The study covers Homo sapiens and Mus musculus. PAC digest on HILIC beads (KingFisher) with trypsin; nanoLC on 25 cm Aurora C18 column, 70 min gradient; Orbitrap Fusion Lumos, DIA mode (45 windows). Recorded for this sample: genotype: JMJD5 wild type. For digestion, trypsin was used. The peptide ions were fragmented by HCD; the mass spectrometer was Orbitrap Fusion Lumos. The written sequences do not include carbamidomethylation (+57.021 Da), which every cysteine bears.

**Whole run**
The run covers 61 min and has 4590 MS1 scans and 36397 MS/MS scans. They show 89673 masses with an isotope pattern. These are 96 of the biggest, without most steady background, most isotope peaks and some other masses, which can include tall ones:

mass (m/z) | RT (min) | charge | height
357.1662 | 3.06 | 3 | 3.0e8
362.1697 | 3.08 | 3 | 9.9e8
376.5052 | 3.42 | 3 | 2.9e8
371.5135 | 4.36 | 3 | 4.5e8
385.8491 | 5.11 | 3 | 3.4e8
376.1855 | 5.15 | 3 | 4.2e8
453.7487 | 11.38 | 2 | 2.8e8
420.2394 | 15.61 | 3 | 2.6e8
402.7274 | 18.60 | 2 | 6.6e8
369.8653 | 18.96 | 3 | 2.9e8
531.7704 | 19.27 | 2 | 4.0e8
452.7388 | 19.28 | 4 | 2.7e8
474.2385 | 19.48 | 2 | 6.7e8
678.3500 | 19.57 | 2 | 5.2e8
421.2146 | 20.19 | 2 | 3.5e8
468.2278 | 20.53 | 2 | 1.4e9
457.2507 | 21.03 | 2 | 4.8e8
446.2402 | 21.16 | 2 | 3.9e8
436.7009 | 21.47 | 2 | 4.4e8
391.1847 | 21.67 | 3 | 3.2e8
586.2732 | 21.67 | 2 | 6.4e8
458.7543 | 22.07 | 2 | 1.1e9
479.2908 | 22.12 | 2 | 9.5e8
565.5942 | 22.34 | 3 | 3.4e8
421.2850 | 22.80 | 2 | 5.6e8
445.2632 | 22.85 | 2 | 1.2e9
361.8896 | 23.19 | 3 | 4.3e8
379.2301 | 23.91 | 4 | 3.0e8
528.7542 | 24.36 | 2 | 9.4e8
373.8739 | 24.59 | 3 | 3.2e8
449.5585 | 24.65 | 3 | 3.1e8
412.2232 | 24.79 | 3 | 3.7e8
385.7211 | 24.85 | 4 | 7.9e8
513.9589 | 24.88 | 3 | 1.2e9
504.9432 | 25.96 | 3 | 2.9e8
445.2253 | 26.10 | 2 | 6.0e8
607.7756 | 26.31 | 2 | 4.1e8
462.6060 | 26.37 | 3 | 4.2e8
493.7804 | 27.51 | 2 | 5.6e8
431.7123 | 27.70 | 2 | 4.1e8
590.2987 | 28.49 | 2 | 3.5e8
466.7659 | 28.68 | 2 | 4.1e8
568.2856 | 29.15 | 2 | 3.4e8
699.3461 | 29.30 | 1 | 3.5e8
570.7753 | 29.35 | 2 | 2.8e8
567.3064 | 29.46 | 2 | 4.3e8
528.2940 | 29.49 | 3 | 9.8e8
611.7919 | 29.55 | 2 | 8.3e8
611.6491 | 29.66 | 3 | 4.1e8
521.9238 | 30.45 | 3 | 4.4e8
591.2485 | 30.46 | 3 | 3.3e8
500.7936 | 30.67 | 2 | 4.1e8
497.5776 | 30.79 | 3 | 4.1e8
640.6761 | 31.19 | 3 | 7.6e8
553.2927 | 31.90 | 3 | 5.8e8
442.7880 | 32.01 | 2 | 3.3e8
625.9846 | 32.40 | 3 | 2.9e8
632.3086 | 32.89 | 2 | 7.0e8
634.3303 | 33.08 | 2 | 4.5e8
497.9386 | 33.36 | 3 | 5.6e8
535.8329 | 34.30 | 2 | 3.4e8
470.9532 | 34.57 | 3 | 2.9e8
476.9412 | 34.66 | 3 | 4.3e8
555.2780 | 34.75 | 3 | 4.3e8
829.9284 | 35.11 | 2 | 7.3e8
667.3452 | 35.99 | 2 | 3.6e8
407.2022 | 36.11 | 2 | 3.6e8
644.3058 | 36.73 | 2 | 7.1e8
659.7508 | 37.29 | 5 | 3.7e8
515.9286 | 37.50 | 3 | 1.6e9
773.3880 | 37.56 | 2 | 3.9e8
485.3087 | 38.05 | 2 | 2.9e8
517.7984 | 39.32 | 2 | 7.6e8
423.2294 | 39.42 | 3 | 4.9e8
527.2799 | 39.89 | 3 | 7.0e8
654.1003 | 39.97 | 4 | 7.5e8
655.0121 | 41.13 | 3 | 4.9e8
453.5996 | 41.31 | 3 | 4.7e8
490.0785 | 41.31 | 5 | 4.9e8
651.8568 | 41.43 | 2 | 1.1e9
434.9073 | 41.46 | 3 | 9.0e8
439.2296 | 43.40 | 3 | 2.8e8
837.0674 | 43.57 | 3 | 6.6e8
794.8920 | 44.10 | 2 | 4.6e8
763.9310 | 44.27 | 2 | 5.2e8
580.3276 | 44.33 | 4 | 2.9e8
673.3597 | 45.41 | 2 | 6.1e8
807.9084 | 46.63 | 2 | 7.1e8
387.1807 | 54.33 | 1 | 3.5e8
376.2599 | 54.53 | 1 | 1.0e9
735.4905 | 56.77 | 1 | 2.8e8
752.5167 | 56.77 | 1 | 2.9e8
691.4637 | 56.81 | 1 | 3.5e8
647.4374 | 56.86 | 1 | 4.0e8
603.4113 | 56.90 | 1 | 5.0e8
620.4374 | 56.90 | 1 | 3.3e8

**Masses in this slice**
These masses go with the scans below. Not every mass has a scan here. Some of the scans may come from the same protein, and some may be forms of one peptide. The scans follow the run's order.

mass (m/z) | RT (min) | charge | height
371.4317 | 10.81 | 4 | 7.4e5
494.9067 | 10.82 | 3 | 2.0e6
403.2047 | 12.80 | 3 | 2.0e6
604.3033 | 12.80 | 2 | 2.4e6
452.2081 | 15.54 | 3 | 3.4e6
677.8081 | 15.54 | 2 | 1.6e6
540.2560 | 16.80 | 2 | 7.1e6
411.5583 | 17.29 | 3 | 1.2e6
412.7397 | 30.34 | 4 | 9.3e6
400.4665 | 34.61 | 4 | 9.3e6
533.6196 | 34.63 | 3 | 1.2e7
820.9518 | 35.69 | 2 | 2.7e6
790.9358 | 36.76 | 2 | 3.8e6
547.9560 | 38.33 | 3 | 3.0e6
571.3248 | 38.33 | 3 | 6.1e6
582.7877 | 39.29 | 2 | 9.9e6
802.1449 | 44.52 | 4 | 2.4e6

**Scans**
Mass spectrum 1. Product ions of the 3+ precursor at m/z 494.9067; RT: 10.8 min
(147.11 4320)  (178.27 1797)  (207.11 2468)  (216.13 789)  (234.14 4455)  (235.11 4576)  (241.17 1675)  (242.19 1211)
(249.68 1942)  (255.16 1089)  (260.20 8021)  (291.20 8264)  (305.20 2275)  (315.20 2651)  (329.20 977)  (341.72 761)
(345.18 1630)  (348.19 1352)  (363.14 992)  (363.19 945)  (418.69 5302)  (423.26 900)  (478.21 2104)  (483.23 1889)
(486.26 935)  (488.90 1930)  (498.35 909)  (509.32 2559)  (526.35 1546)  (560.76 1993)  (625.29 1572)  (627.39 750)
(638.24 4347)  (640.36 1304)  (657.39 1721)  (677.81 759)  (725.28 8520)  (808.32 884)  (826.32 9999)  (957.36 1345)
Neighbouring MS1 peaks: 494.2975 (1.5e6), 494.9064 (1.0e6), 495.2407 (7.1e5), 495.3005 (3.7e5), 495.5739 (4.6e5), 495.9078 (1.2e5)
Likeliest peptide: KRQLMTSCDESK 0.99
Interpreted peaks: 147.11 is y(1) | 216.13 is y(2)-H2O | 234.14 is y(2) | 255.16 is b(4)-NH3 2+ | 329.20 is b(5) 2+ | 345.18 is y(3)-H2O | 363.14 is y(6) 2+ | 363.19 is y(3) | 478.21 is y(4) | 488.90 is prec-H2O 3+ | 498.35 is a(4) | 509.32 is b(4)-NH3 | 526.35 is b(4) | 560.76 is b(9) 2+ | 625.29 is b(10) 2+ | 638.24 is y(5) | 640.36 is b(5)-NH3 | 657.39 is b(5) | 677.81 is y(11) 2+ | 725.28 is y(6) | 808.32 is y(7)-H2O | 826.32 is y(7) | 957.36 is y(8)

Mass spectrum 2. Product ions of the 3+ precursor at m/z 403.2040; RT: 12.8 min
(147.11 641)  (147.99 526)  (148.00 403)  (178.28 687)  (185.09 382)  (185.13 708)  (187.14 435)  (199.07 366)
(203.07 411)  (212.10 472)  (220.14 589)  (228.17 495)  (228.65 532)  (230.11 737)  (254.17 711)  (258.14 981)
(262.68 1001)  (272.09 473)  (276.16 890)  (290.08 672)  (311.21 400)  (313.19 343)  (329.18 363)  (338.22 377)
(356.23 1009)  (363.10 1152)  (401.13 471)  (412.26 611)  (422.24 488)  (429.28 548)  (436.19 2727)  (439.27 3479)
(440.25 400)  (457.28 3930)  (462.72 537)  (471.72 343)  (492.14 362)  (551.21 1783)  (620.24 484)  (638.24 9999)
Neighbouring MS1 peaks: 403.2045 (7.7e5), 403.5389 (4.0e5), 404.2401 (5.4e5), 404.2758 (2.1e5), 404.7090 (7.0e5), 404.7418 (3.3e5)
Likeliest peptide: KVQTISDCEK 0.99
Interpreted peaks: 147.11 is y(1) | 203.07 is internal SD | 212.10 is internal QT-H2O | 220.14 is b(4)-H2O 2+ | 228.17 is b(2) | 230.11 is internal QT | 258.14 is y(2)-H2O | 276.16 is y(2) | 290.08 is internal CE | 329.18 is internal VQT | 338.22 is b(3)-H2O | 356.23 is b(3) | 363.10 is internal SDC | 429.28 is a(4) | 436.19 is y(3) | 439.27 is b(4)-H2O | 440.25 is b(4)-NH3 | 457.28 is b(4) | 492.14 is internal SDCE | 551.21 is y(4) | 620.24 is y(5)-H2O | 638.24 is y(5)

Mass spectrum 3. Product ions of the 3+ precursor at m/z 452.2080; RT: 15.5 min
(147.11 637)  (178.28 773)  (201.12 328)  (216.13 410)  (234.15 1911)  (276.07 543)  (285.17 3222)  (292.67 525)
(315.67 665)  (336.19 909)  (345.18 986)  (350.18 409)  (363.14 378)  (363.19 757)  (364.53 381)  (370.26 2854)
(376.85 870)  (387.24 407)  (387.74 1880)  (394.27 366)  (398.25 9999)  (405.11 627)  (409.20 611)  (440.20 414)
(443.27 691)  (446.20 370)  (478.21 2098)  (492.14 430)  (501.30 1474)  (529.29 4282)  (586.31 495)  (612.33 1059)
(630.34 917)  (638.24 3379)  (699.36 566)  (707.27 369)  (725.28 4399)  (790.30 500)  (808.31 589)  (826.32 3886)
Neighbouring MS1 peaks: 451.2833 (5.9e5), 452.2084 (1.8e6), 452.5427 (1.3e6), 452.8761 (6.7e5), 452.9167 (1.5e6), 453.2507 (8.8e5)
Compared with scan 1, this peptide measures about 128.10 Da lighter. Recurring here: scan 1's y(1), y(2), y(3), y(4), y(5), y(6), y(6) 2+ and y(7). Moved by the same mass: that scan's b(4) to 398.25 (b(3) here), b(5) to 529.29 (b(4) here).
Likeliest peptide: RQLMTSCDESK 0.99
Interpreted peaks: 147.11 is y(1) | 216.13 is y(2)-H2O | 234.15 is y(2) | 276.07 is internal CD | 285.17 is b(2) | 315.67 is b(5) 2+ | 345.18 is y(3)-H2O | 350.18 is b(6)-H2O 2+ | 363.14 is y(6) 2+ | 363.19 is y(3) | 370.26 is a(3) | 398.25 is b(3) | 405.11 is internal CDE | 446.20 is prec-H2O 3+ | 478.21 is y(4) | 492.14 is internal SCDE | 501.30 is a(4) | 529.29 is b(4) | 612.33 is b(5)-H2O | 630.34 is b(5) | 638.24 is y(5) | 699.36 is b(6)-H2O | 707.27 is y(6)-H2O | 725.28 is y(6) | 808.31 is y(7)-H2O | 826.32 is y(7)

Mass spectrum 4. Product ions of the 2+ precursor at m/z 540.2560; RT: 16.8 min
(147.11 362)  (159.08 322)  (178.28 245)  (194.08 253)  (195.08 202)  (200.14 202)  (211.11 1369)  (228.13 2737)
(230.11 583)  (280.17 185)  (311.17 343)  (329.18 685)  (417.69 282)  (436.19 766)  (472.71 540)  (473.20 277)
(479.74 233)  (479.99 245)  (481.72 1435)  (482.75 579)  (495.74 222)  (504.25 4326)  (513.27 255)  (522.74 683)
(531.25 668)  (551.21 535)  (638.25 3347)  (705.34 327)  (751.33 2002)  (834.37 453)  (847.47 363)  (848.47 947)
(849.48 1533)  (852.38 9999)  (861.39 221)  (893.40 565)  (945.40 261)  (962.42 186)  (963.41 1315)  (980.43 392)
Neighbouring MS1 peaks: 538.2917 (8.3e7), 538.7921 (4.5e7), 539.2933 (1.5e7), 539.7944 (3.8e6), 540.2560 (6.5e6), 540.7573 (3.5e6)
Relative to scan 2, the neutral mass is about 128.09 Da lighter. Recurring here: scan 2's y(1), y(3), y(4) and y(5). Shifted by that mass: scan 2's b(3) to 228.13 (b(2) here), b(4) to 329.18 (b(3) here).
Likeliest peptide: VQTISDCEK 0.99
Interpreted peaks: 147.11 is y(1) | 200.14 is a(2) | 211.11 is b(2)-NH3 | 228.13 is b(2) | 230.11 is internal QT | 311.17 is b(3)-H2O | 329.18 is b(3) | 417.69 is y(7)-H2O 2+ | 436.19 is y(3) | 481.72 is y(8)-H2O 2+ | 531.25 is prec-H2O 2+ | 551.21 is y(4) | 638.25 is y(5) | 751.33 is y(6) | 834.37 is y(7)-H2O | 852.38 is y(7) | 962.42 is y(8)-H2O | 963.41 is y(8)-NH3 | 980.43 is y(8)

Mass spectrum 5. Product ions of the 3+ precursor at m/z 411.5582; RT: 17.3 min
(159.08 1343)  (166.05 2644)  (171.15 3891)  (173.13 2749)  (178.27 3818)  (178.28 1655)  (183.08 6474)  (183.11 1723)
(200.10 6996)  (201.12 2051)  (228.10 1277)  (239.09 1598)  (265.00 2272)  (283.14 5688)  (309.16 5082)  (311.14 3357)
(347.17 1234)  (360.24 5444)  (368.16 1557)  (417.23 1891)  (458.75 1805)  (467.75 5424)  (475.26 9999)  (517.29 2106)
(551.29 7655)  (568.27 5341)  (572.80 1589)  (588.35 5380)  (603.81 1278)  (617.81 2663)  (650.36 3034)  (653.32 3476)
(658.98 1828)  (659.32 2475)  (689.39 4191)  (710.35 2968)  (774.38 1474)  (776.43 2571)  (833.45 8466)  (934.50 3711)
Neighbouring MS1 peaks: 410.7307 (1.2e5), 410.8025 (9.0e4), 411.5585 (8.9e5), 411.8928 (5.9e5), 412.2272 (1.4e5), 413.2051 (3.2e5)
Likeliest peptide: AQVTGSTLN(+0.98)GRK 0.99
Interpreted peaks: 159.08 is internal TG | 173.13 is internal VT-CO | 183.08 is b(2)-NH3 | 183.11 is internal VT-H2O | 200.10 is b(2) | 201.12 is internal VT | 360.24 is y(3) | 417.23 is y(8) 2+ | 458.75 is y(9)-H2O 2+ | 467.75 is y(9) 2+ | 475.26 is y(4) | 517.29 is y(10) 2+ | 572.80 is y(11)-NH3 2+ | 588.35 is y(5) | 689.39 is y(6) | 776.43 is y(7) | 833.45 is y(8) | 934.50 is y(9)

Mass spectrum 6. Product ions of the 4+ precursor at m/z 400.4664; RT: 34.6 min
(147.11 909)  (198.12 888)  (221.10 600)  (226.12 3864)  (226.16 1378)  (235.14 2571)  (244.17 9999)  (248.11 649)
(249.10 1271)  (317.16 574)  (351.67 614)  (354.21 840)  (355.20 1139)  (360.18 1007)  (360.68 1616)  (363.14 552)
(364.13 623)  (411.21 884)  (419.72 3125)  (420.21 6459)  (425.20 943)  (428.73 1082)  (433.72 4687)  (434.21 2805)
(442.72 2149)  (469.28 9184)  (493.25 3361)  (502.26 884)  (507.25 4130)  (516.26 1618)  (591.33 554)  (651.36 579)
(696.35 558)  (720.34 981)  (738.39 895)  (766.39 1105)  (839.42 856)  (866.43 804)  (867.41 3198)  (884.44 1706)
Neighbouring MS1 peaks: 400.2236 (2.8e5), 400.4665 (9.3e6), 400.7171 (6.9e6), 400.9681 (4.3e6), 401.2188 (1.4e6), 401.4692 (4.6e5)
Likeliest peptide: QHDIRSFFVPQPK 0.90
Interpreted peaks: 147.11 is y(1) | 198.12 is internal PQ-CO | 226.12 is internal PQ | 226.16 is y(2)-H2O | 235.14 is y(4) 2+ | 244.17 is y(2) | 248.11 is b(2)-H2O | 249.10 is b(2)-NH3 | 317.16 is b(5)-NH3 2+ | 354.21 is y(3)-H2O | 355.20 is y(3)-NH3 | 360.18 is b(6)-H2O 2+ | 360.68 is b(6)-NH3 2+ | 363.14 is b(3)-H2O | 364.13 is b(3)-NH3 | 433.72 is b(7)-H2O 2+ | 434.21 is b(7)-NH3 2+ | 442.72 is b(7) 2+ | 469.28 is y(4) | 507.25 is b(8)-H2O 2+ | 516.26 is b(8) 2+ | 720.34 is b(6)-NH3 | 866.43 is b(7)-H2O | 867.41 is b(7)-NH3 | 884.44 is b(7)

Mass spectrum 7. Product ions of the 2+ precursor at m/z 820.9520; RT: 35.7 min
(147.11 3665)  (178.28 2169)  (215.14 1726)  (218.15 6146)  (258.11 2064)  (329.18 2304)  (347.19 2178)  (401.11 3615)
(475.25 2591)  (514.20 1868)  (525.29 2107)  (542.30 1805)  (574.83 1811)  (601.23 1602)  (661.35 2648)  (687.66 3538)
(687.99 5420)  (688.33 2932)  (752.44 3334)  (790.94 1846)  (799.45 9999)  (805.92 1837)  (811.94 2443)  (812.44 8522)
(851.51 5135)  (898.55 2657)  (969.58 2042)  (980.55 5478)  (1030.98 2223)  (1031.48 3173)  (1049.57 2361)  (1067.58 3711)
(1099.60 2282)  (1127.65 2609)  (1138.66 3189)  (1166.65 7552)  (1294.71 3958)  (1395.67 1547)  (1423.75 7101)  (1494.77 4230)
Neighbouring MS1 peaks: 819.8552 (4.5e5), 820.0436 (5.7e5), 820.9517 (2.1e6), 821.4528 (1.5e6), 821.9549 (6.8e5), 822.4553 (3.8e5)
Likeliest peptide: (+43.01)-QIRTPLVESVQEAK 0.85
Interpreted peaks: 147.11 is y(1) | 218.15 is y(2) | 258.11 is internal QE | 329.18 is y(3)-H2O | 347.19 is y(3) | 475.25 is y(4) | 525.29 is b(9)-H2O 2+ | 542.30 is b(4) | 574.83 is b(10)-H2O 2+ | 661.35 is y(6) | 752.44 is b(6) | 811.94 is prec-H2O 2+ | 812.44 is prec-NH3 2+ | 851.51 is b(7) | 980.55 is b(8) | 1049.57 is b(9)-H2O | 1067.58 is b(9) | 1099.60 is y(10) | 1138.66 is a(10) | 1166.65 is b(10) | 1294.71 is b(11) | 1423.75 is b(12)

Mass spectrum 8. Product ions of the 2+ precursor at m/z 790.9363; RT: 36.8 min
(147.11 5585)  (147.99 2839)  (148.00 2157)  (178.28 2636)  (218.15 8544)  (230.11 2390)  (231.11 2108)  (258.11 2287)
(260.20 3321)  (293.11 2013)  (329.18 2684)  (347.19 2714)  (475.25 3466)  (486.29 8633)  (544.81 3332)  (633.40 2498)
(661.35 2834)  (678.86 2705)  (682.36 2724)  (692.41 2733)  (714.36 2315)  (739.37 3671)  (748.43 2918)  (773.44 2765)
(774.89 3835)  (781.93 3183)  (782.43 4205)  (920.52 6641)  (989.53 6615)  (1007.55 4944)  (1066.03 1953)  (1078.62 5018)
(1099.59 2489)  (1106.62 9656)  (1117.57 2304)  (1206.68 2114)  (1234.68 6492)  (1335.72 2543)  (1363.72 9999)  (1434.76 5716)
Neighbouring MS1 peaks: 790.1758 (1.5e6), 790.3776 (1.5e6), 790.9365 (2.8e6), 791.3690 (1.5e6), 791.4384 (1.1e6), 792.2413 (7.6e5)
Against scan 7, this peptide measures about 60.03 Da lighter. Shared peaks include that scan's y(1), y(2), y(3), y(4), y(6) and y(10). Shifted by that mass: that scan's b(6) to 692.41, b(8) to 920.52, b(9) to 1007.55, b(10) to 1106.62, b(11) to 1234.68.
Likeliest peptide: (-17.03)-QIRTPLVESVQEAK 0.99
Interpreted peaks: 147.11 is y(1) | 218.15 is y(2) | 230.11 is internal QE-CO | 258.11 is internal QE | 329.18 is y(3)-H2O | 347.19 is y(3) | 475.25 is y(4) | 544.81 is b(10)-H2O 2+ | 661.35 is y(6) | 682.36 is b(12) 2+ | 692.41 is b(6) | 781.93 is prec-H2O 2+ | 782.43 is prec-NH3 2+ | 920.52 is b(8) | 1007.55 is b(9) | 1078.62 is a(10) | 1099.59 is y(10) | 1106.62 is b(10) | 1206.68 is a(11) | 1234.68 is b(11) | 1335.72 is a(12) | 1363.72 is b(12) | 1434.76 is b(13)

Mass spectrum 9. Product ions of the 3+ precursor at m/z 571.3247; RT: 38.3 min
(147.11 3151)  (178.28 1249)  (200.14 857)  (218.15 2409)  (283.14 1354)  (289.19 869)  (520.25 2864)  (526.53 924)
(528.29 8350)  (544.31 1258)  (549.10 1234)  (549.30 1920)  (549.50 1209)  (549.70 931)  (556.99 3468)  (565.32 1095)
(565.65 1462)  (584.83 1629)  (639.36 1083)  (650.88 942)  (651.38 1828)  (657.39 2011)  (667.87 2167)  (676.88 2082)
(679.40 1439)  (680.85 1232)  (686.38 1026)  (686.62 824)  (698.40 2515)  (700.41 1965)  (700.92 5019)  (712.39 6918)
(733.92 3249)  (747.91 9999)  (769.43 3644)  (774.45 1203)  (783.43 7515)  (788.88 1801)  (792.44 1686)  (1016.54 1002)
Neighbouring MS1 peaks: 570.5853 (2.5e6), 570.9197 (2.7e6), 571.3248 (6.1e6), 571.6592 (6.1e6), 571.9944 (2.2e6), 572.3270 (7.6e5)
Likeliest peptide: (+43.01)-VRQRIPFDLPSAAAK 0.60
Interpreted peaks: 147.11 is y(1) | 200.14 is y(2)-H2O | 218.15 is y(2) | 289.19 is y(3) | 528.29 is b(8) 2+ | 544.31 is y(6) | 565.32 is y(11) 2+ | 565.65 is prec-NH3 3+ | 584.83 is b(9) 2+ | 657.39 is y(7) | 667.87 is b(11)-H2O 2+ | 676.88 is b(11) 2+ | 679.40 is b(5)-NH3 | 698.40 is y(13)-H2O 2+ | 712.39 is b(12) 2+ | 747.91 is b(13) 2+ | 783.43 is b(14) 2+ | 1016.54 is y(10)

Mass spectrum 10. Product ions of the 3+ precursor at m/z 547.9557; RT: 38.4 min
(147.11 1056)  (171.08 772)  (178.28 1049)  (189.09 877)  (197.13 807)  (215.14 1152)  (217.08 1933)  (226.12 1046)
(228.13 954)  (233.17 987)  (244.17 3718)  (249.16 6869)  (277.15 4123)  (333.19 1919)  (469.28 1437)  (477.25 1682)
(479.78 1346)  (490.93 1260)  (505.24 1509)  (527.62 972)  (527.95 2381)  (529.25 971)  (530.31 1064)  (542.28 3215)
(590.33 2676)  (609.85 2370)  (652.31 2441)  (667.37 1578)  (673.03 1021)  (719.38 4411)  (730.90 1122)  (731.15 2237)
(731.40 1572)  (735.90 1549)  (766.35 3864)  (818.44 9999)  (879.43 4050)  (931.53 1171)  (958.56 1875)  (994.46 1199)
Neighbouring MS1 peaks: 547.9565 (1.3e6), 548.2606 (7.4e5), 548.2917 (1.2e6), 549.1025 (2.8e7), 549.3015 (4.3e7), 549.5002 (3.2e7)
Compared with scan 6, the neutral mass is about 43.01 Da heavier. Shared peaks include that scan's y(1), y(2) and y(4).
Likeliest peptide: (+43.01)-QHDIRSFFVPQPK 0.75
Interpreted peaks: 147.11 is y(1) | 244.17 is y(2) | 469.28 is y(4) | 490.93 is y(12) 3+ | 529.25 is b(8)-NH3 2+ | 542.28 is prec-NH3 3+ | 609.85 is y(10) 2+ | 667.37 is y(11) 2+ | 735.90 is y(12) 2+

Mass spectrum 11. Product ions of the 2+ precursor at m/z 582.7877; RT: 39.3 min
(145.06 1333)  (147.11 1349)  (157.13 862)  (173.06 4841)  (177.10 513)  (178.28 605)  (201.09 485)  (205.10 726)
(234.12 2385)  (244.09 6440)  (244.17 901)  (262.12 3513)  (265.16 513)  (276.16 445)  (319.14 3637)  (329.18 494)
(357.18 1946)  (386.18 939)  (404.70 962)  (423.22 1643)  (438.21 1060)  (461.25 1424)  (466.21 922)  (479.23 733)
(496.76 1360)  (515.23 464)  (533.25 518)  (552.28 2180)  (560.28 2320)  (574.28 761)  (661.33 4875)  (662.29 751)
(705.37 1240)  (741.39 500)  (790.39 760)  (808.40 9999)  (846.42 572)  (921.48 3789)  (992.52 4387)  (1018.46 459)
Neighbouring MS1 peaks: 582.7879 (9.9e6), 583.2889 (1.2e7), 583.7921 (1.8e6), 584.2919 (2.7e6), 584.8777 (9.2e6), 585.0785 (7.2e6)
Likeliest peptide: (+43.01)-EALFTHFEK 0.90
Interpreted peaks: 145.06 is a(1) | 147.11 is y(1) | 173.06 is b(1) | 244.09 is b(2) | 276.16 is y(2) | 329.18 is a(3) | 357.18 is b(3) | 386.18 is internal FTH | 404.70 is y(6) 2+ | 423.22 is y(3) | 461.25 is y(7) 2+ | 496.76 is y(8) 2+ | 515.23 is internal THFE | 533.25 is internal FTHF | 560.28 is y(4) | 574.28 is prec-NH3 2+ | 661.33 is y(5) | 790.39 is y(6)-H2O | 808.40 is y(6) | 921.48 is y(7) | 992.52 is y(8) | 1018.46 is b(8)

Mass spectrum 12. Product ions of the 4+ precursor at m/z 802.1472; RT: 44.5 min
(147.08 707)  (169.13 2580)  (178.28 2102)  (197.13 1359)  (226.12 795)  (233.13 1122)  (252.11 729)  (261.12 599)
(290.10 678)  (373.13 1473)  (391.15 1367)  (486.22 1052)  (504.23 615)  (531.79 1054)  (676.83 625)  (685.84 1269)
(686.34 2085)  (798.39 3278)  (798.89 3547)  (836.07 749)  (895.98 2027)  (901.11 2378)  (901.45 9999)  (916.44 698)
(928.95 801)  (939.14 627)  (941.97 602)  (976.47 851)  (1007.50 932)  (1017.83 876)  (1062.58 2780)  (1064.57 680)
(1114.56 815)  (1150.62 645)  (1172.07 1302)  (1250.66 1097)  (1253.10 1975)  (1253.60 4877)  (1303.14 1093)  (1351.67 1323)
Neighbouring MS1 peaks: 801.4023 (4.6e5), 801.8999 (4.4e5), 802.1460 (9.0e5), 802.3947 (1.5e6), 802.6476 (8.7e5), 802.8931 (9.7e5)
Likeliest peptide: SSDTLPVYDTLMFCASRN(+0.98)TDRIHIYTK 0.85
Interpreted peaks: 147.08 is a(2) | 169.13 is internal PV-CO | 197.13 is internal PV | 290.10 is b(3) | 373.13 is b(4)-H2O | 391.15 is b(4) | 486.22 is b(5)-H2O | 504.23 is b(5) | 836.07 is y(20) 3+ | 901.45 is y(22) 3+ | 939.14 is y(23) 3+ | 941.97 is y(15) 2+ | 1007.50 is y(16) 2+ | 1114.56 is y(18) 2+ | 1172.07 is y(19) 2+ | 1253.60 is y(20) 2+ | 1303.14 is y(21) 2+ | 1351.67 is y(22) 2+

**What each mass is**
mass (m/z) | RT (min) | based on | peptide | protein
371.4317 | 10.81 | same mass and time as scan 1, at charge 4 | KRQLMTSCDESK | ZRANB3
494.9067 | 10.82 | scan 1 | KRQLMTSCDESK | ZRANB3
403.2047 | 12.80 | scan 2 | KVQTISDCEK | ZRANB3
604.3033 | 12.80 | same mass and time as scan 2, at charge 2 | KVQTISDCEK | ZRANB3
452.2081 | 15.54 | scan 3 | RQLMTSCDESK | ZRANB3
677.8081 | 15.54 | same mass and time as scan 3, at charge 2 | RQLMTSCDESK | ZRANB3
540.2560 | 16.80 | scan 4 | VQTISDCEK | ZRANB3
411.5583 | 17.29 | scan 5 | AQVTGSTLN(+0.98)GRK | ZRANB3
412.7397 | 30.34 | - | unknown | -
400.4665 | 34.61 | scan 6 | QHDIRSFFVPQPK | ZRANB3
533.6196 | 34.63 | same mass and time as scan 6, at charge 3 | QHDIRSFFVPQPK | ZRANB3
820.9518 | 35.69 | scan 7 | (+43.01)-QIRTPLVESVQEAK | ZRANB3
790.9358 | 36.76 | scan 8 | (-17.03)-QIRTPLVESVQEAK | ZRANB3
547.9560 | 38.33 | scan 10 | (+43.01)-QHDIRSFFVPQPK (uncertain) | ZRANB3, if the peptide is right
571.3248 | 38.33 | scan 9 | (+43.01)-VRQRIPFDLPSAAAK (uncertain) | ZRANB3, if the peptide is right
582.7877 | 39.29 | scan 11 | (+43.01)-EALFTHFEK | ZRANB3
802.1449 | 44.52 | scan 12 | SSDTLPVYDTLMFCASRN(+0.98)TDRIHIYTK | ZRANB3

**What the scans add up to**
- Scans 1, 2, 3, 4, 5, 6, 7, 8, 11 and 12: 9 peptides of DNA annealing helicase and endonuclease ZRANB3 (ZRANB3, Q5FWF4). These scans cover residues 463-474, 508-516, 519-543, 599-612, 677-686 and 724-750 of its 1079 residues. Scans 9 and 10 may belong here too.